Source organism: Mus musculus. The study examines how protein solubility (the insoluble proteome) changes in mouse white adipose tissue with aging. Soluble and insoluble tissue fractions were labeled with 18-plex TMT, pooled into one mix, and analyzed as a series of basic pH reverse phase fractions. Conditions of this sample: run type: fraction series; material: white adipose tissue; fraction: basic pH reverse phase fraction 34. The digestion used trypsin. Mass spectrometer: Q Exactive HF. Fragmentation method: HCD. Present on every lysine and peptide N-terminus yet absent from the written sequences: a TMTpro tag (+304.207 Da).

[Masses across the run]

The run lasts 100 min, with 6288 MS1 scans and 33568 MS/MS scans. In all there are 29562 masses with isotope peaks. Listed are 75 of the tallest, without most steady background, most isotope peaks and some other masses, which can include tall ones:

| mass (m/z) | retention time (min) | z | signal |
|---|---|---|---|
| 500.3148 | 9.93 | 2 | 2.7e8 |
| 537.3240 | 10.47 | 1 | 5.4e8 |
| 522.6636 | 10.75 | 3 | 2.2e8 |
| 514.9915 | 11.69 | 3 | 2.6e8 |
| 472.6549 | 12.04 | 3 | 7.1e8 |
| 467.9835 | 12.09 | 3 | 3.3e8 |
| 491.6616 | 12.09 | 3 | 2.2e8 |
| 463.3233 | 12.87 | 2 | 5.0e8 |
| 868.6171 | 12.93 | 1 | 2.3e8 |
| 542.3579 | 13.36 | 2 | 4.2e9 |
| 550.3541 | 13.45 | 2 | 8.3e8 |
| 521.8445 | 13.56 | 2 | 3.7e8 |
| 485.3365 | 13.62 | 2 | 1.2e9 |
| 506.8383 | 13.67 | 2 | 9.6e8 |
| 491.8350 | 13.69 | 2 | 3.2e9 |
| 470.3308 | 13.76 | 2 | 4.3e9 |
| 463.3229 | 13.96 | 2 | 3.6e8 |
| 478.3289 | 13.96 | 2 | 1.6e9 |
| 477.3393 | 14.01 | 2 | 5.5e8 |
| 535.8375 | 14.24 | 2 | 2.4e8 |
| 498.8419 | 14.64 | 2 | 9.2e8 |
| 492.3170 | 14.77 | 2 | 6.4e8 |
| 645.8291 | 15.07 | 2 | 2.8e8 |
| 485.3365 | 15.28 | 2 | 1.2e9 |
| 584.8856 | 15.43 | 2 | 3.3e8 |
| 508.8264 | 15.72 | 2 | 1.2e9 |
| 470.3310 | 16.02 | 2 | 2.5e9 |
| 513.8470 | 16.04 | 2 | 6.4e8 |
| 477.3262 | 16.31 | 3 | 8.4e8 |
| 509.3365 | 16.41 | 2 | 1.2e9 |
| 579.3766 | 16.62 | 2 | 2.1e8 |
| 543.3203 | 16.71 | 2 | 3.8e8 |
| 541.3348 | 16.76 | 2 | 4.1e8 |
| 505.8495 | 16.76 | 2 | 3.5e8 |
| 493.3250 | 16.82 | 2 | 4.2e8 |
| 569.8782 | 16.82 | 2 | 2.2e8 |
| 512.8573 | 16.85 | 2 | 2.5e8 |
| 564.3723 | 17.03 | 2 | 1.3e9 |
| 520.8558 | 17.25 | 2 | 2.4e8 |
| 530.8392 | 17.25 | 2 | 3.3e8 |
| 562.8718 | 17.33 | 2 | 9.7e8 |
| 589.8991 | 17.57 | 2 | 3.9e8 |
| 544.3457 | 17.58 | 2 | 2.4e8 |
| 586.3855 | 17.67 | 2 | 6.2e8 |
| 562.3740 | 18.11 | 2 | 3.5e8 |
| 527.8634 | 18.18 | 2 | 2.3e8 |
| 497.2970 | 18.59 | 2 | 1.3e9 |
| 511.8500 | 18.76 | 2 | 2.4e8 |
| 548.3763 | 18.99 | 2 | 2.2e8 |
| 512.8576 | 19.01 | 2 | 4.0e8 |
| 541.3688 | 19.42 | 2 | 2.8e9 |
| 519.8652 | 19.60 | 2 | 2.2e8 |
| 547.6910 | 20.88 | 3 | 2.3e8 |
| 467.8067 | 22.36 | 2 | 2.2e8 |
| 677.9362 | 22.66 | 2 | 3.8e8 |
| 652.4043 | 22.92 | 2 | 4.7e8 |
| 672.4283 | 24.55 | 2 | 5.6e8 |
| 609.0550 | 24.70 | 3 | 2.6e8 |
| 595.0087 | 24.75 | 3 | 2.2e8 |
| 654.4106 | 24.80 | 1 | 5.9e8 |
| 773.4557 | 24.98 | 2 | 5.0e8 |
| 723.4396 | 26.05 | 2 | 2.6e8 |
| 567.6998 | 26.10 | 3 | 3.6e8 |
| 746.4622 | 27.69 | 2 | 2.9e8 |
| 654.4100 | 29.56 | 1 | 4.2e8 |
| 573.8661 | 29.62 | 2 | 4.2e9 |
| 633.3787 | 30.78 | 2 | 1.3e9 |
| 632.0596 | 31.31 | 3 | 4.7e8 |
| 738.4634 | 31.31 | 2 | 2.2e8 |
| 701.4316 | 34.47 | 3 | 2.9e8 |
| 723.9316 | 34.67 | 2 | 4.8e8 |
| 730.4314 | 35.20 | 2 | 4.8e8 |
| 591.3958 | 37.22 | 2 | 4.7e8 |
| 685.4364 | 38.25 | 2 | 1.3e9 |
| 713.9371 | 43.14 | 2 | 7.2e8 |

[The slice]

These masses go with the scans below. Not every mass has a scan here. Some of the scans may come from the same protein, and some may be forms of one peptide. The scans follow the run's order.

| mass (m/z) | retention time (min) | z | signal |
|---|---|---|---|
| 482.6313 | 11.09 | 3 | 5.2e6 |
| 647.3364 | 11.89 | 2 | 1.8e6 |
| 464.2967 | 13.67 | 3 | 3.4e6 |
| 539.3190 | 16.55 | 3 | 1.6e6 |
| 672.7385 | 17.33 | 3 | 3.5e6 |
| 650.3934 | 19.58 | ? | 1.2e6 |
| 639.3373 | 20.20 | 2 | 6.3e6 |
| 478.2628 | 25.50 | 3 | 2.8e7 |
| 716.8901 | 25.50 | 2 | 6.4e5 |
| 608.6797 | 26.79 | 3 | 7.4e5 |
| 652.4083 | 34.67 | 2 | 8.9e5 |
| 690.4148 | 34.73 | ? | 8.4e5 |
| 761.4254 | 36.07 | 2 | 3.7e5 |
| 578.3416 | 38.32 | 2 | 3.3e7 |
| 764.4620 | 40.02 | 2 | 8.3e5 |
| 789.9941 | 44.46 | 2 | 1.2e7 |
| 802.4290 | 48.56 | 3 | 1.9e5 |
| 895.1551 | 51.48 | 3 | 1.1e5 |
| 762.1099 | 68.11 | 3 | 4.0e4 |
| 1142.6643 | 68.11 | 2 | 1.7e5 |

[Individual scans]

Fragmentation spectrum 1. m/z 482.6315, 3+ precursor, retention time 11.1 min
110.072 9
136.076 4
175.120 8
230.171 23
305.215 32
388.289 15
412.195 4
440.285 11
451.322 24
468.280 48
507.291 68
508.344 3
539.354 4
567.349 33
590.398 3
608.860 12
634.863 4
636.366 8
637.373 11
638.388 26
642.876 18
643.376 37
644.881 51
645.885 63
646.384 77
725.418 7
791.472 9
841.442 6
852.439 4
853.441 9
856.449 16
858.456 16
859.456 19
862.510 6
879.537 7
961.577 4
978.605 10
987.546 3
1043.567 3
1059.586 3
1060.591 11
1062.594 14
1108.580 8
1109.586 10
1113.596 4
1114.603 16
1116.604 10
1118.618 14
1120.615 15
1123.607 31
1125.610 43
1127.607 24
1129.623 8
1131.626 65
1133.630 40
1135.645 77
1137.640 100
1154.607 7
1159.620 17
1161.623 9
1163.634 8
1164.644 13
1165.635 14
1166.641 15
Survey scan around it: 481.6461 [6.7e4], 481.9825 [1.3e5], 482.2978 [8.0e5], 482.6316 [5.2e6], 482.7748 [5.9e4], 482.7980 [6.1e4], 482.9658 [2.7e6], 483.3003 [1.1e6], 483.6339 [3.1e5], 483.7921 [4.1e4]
Peptide call: YVASNRK
Match confidence: 85%
Source protein: Hormone-sensitive lipase (Lipe, P54310)
Annotation: 451.322 -> y1; 879.537 -> y5; 978.605 -> y6; 468.280 -> b1; 567.349 -> b2; 638.388 -> b3; 725.418 -> b4; 590.398 -> y2-17; 791.472 -> y4-17; 862.510 -> y5-17; 961.577 -> y6-17; 440.285 -> a1; 539.354 -> a2; 136.076 -> Imm-Y; 305.215 -> whole tag

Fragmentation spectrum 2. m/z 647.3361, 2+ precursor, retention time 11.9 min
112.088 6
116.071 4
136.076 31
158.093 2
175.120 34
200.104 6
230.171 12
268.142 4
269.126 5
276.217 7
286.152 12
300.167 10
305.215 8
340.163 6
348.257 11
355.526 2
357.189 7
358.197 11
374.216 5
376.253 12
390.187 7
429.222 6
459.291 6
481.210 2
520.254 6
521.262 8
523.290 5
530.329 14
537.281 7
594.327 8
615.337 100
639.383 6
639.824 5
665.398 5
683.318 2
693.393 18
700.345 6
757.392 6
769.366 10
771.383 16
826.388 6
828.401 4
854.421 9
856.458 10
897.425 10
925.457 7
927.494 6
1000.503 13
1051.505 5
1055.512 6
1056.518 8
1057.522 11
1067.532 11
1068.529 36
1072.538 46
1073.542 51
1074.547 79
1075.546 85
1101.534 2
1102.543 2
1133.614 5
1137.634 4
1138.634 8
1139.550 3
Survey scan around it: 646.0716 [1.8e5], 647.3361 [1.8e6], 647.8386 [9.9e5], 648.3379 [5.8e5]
Peptide call: AM(+15.99)AYYAQR
Match confidence: 99%
Source protein: Hormone-sensitive lipase (Lipe, P54310)
Annotation: 175.120 -> y1; 374.216 -> y3; 537.281 -> y4; 700.345 -> y5; 771.383 -> y6; 376.253 -> b1; 523.290 -> b2; 594.327 -> b3; 757.392 -> b4; 158.093 -> y1-17; 286.152 -> y2-17; 357.189 -> y3-17; 520.254 -> y4-17; 683.318 -> y5-17; 854.421 -> y7-64; 459.291 -> b2-64; 530.329 -> b3-64; 693.393 -> b4-64; 856.458 -> b5-64; 927.494 -> b6-64; 1101.534 -> b7-18; 348.257 -> a1; 615.337 -> parent-64^2+; 112.088 -> Imm-R-17; 136.076 -> Imm-Y; 305.215 -> whole tag; 1102.543 -> b7-18 isotope

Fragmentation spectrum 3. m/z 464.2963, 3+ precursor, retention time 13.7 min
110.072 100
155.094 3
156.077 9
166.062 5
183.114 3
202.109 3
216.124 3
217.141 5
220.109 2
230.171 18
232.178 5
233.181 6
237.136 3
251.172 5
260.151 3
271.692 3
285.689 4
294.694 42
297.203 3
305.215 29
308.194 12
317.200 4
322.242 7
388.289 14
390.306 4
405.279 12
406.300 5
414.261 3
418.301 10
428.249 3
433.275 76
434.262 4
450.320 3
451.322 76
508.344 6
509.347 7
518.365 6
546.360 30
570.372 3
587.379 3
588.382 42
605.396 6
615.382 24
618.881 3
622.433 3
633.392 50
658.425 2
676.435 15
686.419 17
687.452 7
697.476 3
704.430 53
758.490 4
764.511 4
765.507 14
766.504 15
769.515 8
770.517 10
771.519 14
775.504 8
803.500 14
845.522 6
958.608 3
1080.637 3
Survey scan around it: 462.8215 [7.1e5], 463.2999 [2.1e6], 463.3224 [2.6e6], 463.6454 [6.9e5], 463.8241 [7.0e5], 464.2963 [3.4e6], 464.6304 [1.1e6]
Peptide call: QISAVHK
Match confidence: 99%
Source protein: Coiled-coil domain-containing protein 93 (Ccdc93, Q7TQK5)
Annotation: 451.322 -> y1; 588.382 -> y2; 294.694 -> y2^2+; 687.452 -> y3; 758.490 -> y4; 845.522 -> y5; 958.608 -> y6; 433.275 -> b1; 546.360 -> b2; 633.392 -> b3; 704.430 -> b4; 803.500 -> b5; 570.372 -> y2-18; 414.261 -> y5-18^2+; 615.382 -> b3-18; 686.419 -> b4-18; 405.279 -> a1; 518.365 -> a2; 605.396 -> a3; 676.435 -> a4; 775.504 -> a5; 237.136 -> internal-VH; 110.072 -> Imm-H; 305.215 -> whole tag

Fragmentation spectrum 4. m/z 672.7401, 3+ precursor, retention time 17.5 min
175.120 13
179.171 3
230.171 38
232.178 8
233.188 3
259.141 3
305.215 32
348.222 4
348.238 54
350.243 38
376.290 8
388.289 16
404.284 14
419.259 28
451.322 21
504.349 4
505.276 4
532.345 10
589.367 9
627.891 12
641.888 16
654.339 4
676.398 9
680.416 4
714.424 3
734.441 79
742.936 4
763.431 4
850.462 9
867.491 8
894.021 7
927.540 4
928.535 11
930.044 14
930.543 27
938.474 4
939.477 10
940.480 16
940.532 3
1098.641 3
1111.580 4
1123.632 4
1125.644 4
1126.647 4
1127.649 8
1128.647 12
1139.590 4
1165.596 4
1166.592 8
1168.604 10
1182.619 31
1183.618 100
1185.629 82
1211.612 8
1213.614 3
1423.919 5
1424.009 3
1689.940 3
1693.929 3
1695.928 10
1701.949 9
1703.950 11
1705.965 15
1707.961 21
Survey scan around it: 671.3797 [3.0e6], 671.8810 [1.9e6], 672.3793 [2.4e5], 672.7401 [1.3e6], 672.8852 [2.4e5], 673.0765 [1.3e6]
Peptide call: NIGSSSKPGEK
Match confidence: 99%
Source protein: Calpastatin (Cast, P51125)
Annotation: 451.322 -> y1; 734.441 -> y4; 714.424 -> y8^2+; 742.936 -> y9^2+; 419.259 -> b1; 532.345 -> b2; 589.367 -> b3; 676.398 -> b4; 763.431 -> b5; 850.462 -> b6; 641.888 -> b7^2+; 504.349 -> a2; 305.215 -> whole tag

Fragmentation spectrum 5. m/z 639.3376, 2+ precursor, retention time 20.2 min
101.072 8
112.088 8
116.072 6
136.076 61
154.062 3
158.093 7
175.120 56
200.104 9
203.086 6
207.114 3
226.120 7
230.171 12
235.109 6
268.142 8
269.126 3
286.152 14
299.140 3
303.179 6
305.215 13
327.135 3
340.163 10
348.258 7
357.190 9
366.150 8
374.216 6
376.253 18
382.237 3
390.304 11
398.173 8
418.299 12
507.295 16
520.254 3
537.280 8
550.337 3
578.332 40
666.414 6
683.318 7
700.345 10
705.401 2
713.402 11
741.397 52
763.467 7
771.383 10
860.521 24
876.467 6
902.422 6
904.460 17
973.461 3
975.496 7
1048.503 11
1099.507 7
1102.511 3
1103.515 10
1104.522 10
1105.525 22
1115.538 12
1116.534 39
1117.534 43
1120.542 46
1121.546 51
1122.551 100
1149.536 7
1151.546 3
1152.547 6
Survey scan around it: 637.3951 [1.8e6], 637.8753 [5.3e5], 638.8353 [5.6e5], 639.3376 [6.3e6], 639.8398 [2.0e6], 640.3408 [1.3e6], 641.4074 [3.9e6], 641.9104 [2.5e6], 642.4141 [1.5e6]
Relative to scan 2, this peptide measures about 16.00 Da lighter. The peaks in common include that scan's b1, y1, y3, y4, y5 and y6. Shifted by that mass: that scan's b2 to 507.295, b3 to 578.332, b4 to 741.397.
Peptide call: AMAYYAQR
Match confidence: 99%
Source protein: Hormone-sensitive lipase (Lipe, P54310)
Annotation: 175.120 -> y1; 303.179 -> y2; 374.216 -> y3; 537.280 -> y4; 700.345 -> y5; 771.383 -> y6; 902.422 -> y7; 376.253 -> b1; 507.295 -> b2; 578.332 -> b3; 741.397 -> b4; 904.460 -> b5; 975.496 -> b6; 158.093 -> y1-17; 286.152 -> y2-17; 357.190 -> y3-17; 520.254 -> y4-17; 683.318 -> y5-17; 348.258 -> a1; 550.337 -> a3; 713.402 -> a4; 876.467 -> a5; 366.150 -> internal-MAY; 398.173 -> internal-AYY; 101.072 -> Imm-Q; 112.088 -> Imm-R-17; 136.076 -> Imm-Y; 305.215 -> whole tag

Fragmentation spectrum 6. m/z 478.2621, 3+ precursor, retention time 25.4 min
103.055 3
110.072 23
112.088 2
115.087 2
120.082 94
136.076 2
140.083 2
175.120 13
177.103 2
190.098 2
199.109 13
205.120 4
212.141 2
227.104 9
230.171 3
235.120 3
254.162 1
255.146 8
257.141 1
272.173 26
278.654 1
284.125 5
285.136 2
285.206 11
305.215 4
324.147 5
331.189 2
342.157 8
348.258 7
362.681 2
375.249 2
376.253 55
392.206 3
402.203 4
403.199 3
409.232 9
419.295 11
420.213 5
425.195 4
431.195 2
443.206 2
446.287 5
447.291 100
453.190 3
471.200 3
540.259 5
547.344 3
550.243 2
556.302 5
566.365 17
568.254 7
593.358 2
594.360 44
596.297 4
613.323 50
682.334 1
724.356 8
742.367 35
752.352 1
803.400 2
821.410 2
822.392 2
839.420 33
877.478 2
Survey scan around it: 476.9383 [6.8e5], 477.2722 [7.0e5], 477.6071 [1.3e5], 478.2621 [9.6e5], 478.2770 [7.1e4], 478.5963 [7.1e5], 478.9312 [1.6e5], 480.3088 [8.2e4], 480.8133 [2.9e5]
Peptide call: AAFPEGFHPR
Match confidence: 99%
Source protein: Hormone-sensitive lipase (Lipe, P54310)
Annotation: 175.120 -> y1; 272.173 -> y2; 409.232 -> y3; 205.120 -> y3^2+; 556.302 -> y4; 278.654 -> y4^2+; 613.323 -> y5; 742.367 -> y6; 839.420 -> y7; 420.213 -> y7^2+; 376.253 -> b1; 447.291 -> b2; 594.360 -> b3; 877.478 -> b6; 254.162 -> y2-18; 255.146 -> y2-17; 392.206 -> y3-17; 596.297 -> y5-17; 724.356 -> y6-18; 362.681 -> y6-18^2+; 821.410 -> y7-18; 822.392 -> y7-17; 348.258 -> a1; 419.295 -> a2; 566.365 -> a3; 199.109 -> internal-PE-28; 227.104 -> internal-PE; 235.120 -> internal-HP; 257.141 -> internal-FH-28; 284.125 -> internal-PEG; 285.136 -> internal-FH; 342.157 -> internal-GFH; 431.195 -> internal-FPEG; 471.200 -> internal-EGFH; 568.254 -> internal-PEGFH; 110.072 -> Imm-H; 112.088 -> Imm-R-17; 120.082 -> Imm-F; 305.215 -> whole tag

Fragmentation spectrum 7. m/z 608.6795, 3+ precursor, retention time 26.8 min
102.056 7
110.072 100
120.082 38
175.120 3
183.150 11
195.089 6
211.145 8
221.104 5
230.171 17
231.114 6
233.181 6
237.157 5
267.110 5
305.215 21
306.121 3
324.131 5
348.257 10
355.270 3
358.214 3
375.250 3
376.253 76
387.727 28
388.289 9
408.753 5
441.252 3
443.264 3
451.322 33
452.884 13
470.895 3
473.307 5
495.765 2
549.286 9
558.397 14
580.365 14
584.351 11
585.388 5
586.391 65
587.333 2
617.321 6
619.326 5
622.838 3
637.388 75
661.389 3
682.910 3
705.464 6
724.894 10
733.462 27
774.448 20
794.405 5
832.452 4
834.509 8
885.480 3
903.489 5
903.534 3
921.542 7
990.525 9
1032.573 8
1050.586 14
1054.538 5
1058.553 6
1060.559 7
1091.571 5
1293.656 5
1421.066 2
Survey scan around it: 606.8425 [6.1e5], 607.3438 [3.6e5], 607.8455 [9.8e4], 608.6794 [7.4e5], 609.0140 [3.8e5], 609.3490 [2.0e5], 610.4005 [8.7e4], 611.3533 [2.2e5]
Peptide call: APIFTSEHGEK
Match confidence: 99%
Source protein: Cytoplasmic protein NCK2 (Nck2, O55033)
Annotation: 451.322 -> y1; 580.365 -> y2; 637.388 -> y3; 774.448 -> y4; 387.727 -> y4^2+; 903.489 -> y5; 990.525 -> y6; 495.765 -> y6^2+; 1091.571 -> y7; 724.894 -> y10^2+; 376.253 -> b1; 473.307 -> b2; 586.391 -> b3; 733.462 -> b4; 834.509 -> b5; 921.542 -> b6; 1050.586 -> b7; 622.838 -> b9^2+; 885.480 -> y5-18; 903.534 -> b6-18; 1032.573 -> b7-18; 348.257 -> a1; 558.397 -> a3; 705.464 -> a4; 183.150 -> internal-PI-28; 195.089 -> internal-HG; 211.145 -> internal-PI; 267.110 -> internal-EH; 306.121 -> internal-EHG-18; 324.131 -> internal-EHG; 358.214 -> internal-PIF; 102.056 -> Imm-E; 110.072 -> Imm-H; 120.082 -> Imm-F; 305.215 -> whole tag

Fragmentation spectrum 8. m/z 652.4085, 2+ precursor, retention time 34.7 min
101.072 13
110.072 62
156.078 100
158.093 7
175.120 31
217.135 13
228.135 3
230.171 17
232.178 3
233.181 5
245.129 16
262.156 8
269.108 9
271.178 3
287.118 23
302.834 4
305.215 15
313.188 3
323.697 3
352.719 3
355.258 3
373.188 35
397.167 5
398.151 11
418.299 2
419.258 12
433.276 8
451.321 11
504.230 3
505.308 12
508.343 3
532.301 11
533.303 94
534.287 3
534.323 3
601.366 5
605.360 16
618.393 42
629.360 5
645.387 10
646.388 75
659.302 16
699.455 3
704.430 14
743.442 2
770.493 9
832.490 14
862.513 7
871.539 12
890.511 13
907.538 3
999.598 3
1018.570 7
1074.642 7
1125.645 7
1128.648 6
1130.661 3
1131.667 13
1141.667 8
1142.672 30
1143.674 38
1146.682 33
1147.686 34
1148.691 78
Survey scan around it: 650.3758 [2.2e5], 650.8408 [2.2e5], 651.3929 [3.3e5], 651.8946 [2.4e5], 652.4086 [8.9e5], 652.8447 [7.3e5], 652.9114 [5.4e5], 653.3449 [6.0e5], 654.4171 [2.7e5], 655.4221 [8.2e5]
Peptide call: QTAVQLALR
Match confidence: 90%
Source protein: Putative pre-mRNA-splicing factor ATP-dependent RNA helicase DHX32 (Dhx32, Q8BZS9)
Annotation: 175.120 -> y1; 699.455 -> y6; 770.493 -> y7; 871.539 -> y8; 433.276 -> b1; 534.323 -> b2; 605.360 -> b3; 704.430 -> b4; 832.490 -> b5; 158.093 -> y1-17; 271.178 -> y2-17; 101.072 -> Imm-Q; 305.215 -> whole tag

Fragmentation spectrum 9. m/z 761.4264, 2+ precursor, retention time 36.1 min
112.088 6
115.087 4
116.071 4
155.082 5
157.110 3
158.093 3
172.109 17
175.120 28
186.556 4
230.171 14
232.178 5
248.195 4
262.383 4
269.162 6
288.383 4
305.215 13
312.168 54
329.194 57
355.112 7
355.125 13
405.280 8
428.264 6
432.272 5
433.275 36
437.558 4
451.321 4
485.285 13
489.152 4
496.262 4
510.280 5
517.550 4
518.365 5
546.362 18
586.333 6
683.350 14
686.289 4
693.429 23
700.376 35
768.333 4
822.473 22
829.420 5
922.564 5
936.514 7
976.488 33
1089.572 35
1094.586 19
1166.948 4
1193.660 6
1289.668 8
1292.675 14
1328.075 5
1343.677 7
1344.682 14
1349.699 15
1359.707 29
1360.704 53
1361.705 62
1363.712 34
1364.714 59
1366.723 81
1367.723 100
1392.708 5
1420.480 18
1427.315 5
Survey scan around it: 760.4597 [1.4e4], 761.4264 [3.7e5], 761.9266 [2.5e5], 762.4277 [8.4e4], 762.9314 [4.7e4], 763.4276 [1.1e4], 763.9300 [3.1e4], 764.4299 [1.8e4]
Peptide call: QLFENTGVPGR
Match confidence: 99%
Source protein: Complement component C8 gamma chain (C8g, Q8VCG4)
Annotation: 175.120 -> y1; 329.194 -> y3; 428.264 -> y4; 485.285 -> y5; 586.333 -> y6; 700.376 -> y7; 829.420 -> y8; 976.488 -> y9; 1089.572 -> y10; 433.275 -> b1; 546.362 -> b2; 693.429 -> b3; 822.473 -> b4; 936.514 -> b5; 1094.586 -> b7; 1193.660 -> b8; 157.110 -> y1-18; 158.093 -> y1-17; 312.168 -> y3-17; 683.350 -> y7-17; 405.280 -> a1; 518.365 -> a2; 112.088 -> Imm-R-17; 305.215 -> whole tag

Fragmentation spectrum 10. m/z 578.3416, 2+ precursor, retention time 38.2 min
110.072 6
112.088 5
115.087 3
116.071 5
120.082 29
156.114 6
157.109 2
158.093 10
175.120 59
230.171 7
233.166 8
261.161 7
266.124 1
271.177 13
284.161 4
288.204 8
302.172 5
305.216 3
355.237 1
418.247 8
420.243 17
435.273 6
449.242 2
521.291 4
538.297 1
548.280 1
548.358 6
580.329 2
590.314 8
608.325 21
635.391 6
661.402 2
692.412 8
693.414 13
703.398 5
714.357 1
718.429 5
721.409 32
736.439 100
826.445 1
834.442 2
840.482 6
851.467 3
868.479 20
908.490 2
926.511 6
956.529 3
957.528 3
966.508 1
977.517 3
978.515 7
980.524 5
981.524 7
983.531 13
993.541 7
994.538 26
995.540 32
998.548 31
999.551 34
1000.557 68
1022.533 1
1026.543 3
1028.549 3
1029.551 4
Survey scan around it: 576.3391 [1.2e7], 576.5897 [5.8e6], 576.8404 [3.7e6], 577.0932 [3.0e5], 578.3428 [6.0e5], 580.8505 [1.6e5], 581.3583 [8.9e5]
Peptide call: DTSLFLR
Match confidence: 99%
Source protein: Hormone-sensitive lipase (Lipe, P54310)
Annotation: 175.120 -> y1; 288.204 -> y2; 435.273 -> y3; 548.358 -> y4; 635.391 -> y5; 736.439 -> y6; 420.243 -> b1; 521.291 -> b2; 608.325 -> b3; 721.409 -> b4; 868.479 -> b5; 157.109 -> y1-18; 158.093 -> y1-17; 271.177 -> y2-17; 418.247 -> y3-17; 718.429 -> y6-18; 590.314 -> b3-18; 703.398 -> b4-18; 580.329 -> a3; 693.414 -> a4; 840.482 -> a5; 233.166 -> internal-LF-28; 261.161 -> internal-LF; 284.161 -> internal-TSL-18; 302.172 -> internal-TSL; 449.242 -> internal-TSLF; 112.088 -> Imm-R-17; 120.082 -> Imm-F; 305.216 -> whole tag

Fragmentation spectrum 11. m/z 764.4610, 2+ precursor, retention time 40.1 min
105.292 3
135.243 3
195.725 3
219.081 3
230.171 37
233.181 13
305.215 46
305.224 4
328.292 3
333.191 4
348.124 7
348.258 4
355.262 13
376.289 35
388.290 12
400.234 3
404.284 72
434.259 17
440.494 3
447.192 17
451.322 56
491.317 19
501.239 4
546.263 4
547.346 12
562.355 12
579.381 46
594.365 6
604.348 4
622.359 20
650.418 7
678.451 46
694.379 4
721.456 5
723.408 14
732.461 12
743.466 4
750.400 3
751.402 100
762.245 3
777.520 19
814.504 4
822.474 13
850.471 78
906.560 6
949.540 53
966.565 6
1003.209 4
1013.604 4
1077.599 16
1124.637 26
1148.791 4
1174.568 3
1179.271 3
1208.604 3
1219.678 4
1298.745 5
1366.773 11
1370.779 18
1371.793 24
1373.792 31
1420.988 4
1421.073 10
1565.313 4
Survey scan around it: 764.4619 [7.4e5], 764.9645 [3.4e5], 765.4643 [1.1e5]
Peptide call: VSMEVVQK
Match confidence: 99%
Source protein: Quinone oxidoreductase-like protein 1 (Cryzl1, Q921W4)
Annotation: 451.322 -> y1; 579.381 -> y2; 678.451 -> y3; 777.520 -> y4; 906.560 -> y5; 1124.637 -> y7; 404.284 -> b1; 491.317 -> b2; 622.359 -> b3; 751.402 -> b4; 850.471 -> b5; 949.540 -> b6; 1077.599 -> b7; 562.355 -> y2-17; 604.348 -> b3-18; 376.289 -> a1; 594.365 -> a3; 723.408 -> a4; 822.474 -> a5; 219.081 -> internal-SM; 348.124 -> internal-SME; 447.192 -> internal-SMEV; 305.215 -> whole tag

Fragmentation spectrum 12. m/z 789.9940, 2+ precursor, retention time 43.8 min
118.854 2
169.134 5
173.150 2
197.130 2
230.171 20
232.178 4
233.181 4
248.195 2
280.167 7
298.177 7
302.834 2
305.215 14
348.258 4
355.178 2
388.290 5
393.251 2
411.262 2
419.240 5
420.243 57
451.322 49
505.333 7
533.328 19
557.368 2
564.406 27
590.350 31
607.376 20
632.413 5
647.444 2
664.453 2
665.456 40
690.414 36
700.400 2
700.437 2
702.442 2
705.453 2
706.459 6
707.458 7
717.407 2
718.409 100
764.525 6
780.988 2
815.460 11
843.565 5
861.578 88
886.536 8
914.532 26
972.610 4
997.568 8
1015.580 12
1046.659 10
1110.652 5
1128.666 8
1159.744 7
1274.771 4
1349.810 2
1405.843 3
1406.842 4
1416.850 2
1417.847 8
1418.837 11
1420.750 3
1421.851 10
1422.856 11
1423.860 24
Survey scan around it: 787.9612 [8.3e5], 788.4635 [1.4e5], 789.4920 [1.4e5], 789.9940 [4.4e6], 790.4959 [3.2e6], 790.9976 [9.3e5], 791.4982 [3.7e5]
Peptide call: DLGQPVTLK
Match confidence: 99%
Source protein: Hormone-sensitive lipase (Lipe, P54310)
Annotation: 451.322 -> y1; 564.406 -> y2; 665.456 -> y3; 764.525 -> y4; 861.578 -> y5; 1046.659 -> y7; 1159.744 -> y8; 420.243 -> b1; 533.328 -> b2; 590.350 -> b3; 718.409 -> b4; 815.460 -> b5; 914.532 -> b6; 1015.580 -> b7; 1128.666 -> b8; 647.444 -> y3-18; 843.565 -> y5-18; 972.610 -> y6-17; 700.400 -> b4-18; 997.568 -> b7-18; 1110.652 -> b8-18; 505.333 -> a2; 690.414 -> a4; 886.536 -> a6; 780.988 -> parent-18^2+; 169.134 -> internal-PV-28; 197.130 -> internal-PV; 280.167 -> internal-PVT-18; 298.177 -> internal-PVT; 411.262 -> internal-PVTL; 305.215 -> whole tag

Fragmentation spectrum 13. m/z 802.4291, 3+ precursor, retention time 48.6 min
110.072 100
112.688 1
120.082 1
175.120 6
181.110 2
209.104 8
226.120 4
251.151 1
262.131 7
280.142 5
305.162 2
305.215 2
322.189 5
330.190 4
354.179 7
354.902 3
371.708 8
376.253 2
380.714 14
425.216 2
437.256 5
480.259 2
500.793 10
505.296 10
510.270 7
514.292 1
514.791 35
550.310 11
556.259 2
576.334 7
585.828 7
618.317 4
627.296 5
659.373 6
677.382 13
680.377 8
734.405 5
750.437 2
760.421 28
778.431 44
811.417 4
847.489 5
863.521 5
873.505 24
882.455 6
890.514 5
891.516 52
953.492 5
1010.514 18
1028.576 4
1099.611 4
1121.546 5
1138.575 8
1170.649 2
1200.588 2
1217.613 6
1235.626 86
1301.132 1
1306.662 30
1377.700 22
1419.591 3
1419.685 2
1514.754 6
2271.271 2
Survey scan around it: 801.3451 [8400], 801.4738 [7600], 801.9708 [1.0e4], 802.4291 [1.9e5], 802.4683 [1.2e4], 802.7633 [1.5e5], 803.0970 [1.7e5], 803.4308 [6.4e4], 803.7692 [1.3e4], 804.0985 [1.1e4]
Peptide call: AEATTLHAAPQGAAMAVSTFR
Match confidence: 99%
Source protein: Complement component C8 gamma chain (C8g, Q8VCG4)
Annotation: 175.120 -> y1; 322.189 -> y2; 510.270 -> y4; 680.377 -> y6; 811.417 -> y7; 882.455 -> y8; 953.492 -> y9; 1010.514 -> y10; 1138.575 -> y11; 1235.626 -> y12; 618.317 -> y12^2+; 1306.662 -> y13; 1377.700 -> y14; 1514.754 -> y15; 376.253 -> b1; 505.296 -> b2; 576.334 -> b3; 677.382 -> b4; 778.431 -> b5; 891.516 -> b6; 1028.576 -> b7; 514.791 -> b7^2+; 1099.611 -> b8; 550.310 -> b8^2+; 1170.649 -> b9; 585.828 -> b9^2+; 305.162 -> y2-17; 1121.546 -> y11-17; 1217.613 -> y12-18; 659.373 -> b4-18; 760.421 -> b5-18; 873.505 -> b6-18; 750.437 -> a5; 863.521 -> a6; 181.110 -> internal-HA-28; 209.104 -> internal-HA; 226.120 -> internal-PQ; 251.151 -> internal-LH; 280.142 -> internal-HAA; 354.179 -> internal-APQG; 425.216 -> internal-PQGAA; 556.259 -> internal-PQGAAM; 110.072 -> Imm-H; 120.082 -> Imm-F; 305.215 -> whole tag

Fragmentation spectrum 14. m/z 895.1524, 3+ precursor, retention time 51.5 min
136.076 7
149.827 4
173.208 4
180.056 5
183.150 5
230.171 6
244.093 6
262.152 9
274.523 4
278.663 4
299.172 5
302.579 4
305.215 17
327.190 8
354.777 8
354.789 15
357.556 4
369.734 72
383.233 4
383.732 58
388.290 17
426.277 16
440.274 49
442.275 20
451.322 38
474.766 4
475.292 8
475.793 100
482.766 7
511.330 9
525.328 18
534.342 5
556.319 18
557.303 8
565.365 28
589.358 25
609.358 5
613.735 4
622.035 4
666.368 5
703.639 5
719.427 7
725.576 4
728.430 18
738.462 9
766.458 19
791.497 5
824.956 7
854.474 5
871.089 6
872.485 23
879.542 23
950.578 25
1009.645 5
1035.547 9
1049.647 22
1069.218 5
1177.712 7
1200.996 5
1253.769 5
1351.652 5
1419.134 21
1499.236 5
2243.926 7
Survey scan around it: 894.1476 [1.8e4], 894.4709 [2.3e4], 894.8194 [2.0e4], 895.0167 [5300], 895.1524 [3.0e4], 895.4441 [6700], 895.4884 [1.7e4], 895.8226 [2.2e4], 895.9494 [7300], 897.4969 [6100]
Peptide call: HGGPIIAVQVENEYGSYNK
Match confidence: 99%
Source protein: Beta-galactosidase-1-like protein 2 (Glb1l2, Q3UPY5)
Annotation: 451.322 -> y1; 565.365 -> y2; 728.430 -> y3; 872.485 -> y5; 1035.547 -> y6; 442.275 -> b1; 556.319 -> b3; 278.663 -> b3^2+; 327.190 -> b4^2+; 766.458 -> b5; 383.732 -> b5^2+; 879.542 -> b6; 440.274 -> b6^2+; 950.578 -> b7; 475.793 -> b7^2+; 1049.647 -> b8; 525.328 -> b8^2+; 1177.712 -> b9; 589.358 -> b9^2+; 824.956 -> b13^2+; 854.474 -> y5-18; 738.462 -> a5; 244.093 -> internal-EN; 299.172 -> internal-AVQ; 136.076 -> Imm-Y; 305.215 -> whole tag

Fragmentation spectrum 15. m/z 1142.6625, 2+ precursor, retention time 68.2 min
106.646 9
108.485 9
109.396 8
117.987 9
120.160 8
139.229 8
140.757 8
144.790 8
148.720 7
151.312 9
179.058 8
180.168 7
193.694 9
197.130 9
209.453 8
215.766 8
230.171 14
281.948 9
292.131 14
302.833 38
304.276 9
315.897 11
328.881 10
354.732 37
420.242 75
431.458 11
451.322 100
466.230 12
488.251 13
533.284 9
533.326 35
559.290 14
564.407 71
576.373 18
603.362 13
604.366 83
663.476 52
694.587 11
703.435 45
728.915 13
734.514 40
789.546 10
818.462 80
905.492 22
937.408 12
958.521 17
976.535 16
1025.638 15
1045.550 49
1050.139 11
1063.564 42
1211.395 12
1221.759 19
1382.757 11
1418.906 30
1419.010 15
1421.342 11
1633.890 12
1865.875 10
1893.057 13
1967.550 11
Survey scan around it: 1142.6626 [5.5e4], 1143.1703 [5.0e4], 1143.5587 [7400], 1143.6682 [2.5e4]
Peptide call: DLAVDSASPVYQAVIK
Match confidence: 99%
Source protein: LIM domain-binding protein 3 (Ldb3, Q9JKS4)
Annotation: 451.322 -> y1; 564.407 -> y2; 663.476 -> y3; 734.514 -> y4; 1025.638 -> y6; 1221.759 -> y8; 420.242 -> b1; 533.326 -> b2; 604.366 -> b3; 703.435 -> b4; 818.462 -> b5; 905.492 -> b6; 976.535 -> b7; 1063.564 -> b8; 958.521 -> b7-18; 1045.550 -> b8-18; 576.373 -> a3; 197.130 -> internal-PV; 292.131 -> internal-YQ; 488.251 -> internal-PVYQ; 559.290 -> internal-PVYQA

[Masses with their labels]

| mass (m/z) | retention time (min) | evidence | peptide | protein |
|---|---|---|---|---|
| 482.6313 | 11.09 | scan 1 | YVASNRK | Lipe |
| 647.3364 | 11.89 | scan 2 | AM(+15.99)AYYAQR | Lipe |
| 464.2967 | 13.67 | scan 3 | QISAVHK | Ccdc93 |
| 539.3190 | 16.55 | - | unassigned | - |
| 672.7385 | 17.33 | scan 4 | NIGSSSKPGEK | Cast |
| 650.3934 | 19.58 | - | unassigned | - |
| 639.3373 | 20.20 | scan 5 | AMAYYAQR | Lipe |
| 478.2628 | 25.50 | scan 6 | AAFPEGFHPR | Lipe |
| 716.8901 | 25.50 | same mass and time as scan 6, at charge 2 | AAFPEGFHPR | Lipe |
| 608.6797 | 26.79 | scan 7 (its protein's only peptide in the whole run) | APIFTSEHGEK | Nck2 (rests on one peptide) |
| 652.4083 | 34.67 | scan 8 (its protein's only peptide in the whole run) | QTAVQLALR | Dhx32 (rests on one peptide) |
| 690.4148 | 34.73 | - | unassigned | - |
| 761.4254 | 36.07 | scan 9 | QLFENTGVPGR | C8g |
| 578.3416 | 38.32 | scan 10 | DTSLFLR | Lipe |
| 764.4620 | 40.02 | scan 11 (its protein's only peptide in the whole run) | VSMEVVQK | Cryzl1 (rests on one peptide) |
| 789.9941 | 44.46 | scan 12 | DLGQPVTLK | Lipe |
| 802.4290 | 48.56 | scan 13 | AEATTLHAAPQGAAMAVSTFR | C8g |
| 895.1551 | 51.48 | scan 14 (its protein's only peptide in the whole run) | HGGPIIAVQVENEYGSYNK | Glb1l2 (rests on one peptide) |
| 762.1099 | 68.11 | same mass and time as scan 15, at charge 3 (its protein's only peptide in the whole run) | DLAVDSASPVYQAVIK | Ldb3 (rests on one peptide) |
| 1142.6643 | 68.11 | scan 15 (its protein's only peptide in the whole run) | DLAVDSASPVYQAVIK | Ldb3 (rests on one peptide) |

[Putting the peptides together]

- Scans 1, 2, 5, 6, 10 and 12: 5 peptides of Hormone-sensitive lipase (Lipe, P54310). These scans cover residues 92-98, 123-130, 510-516, 639-648 and 709-717 of its 759 residues.
- Scans 9 and 13: 2 peptides of Complement component C8 gamma chain (C8g, Q8VCG4). These scans cover residues 70-90 and 101-111 of its 202 residues.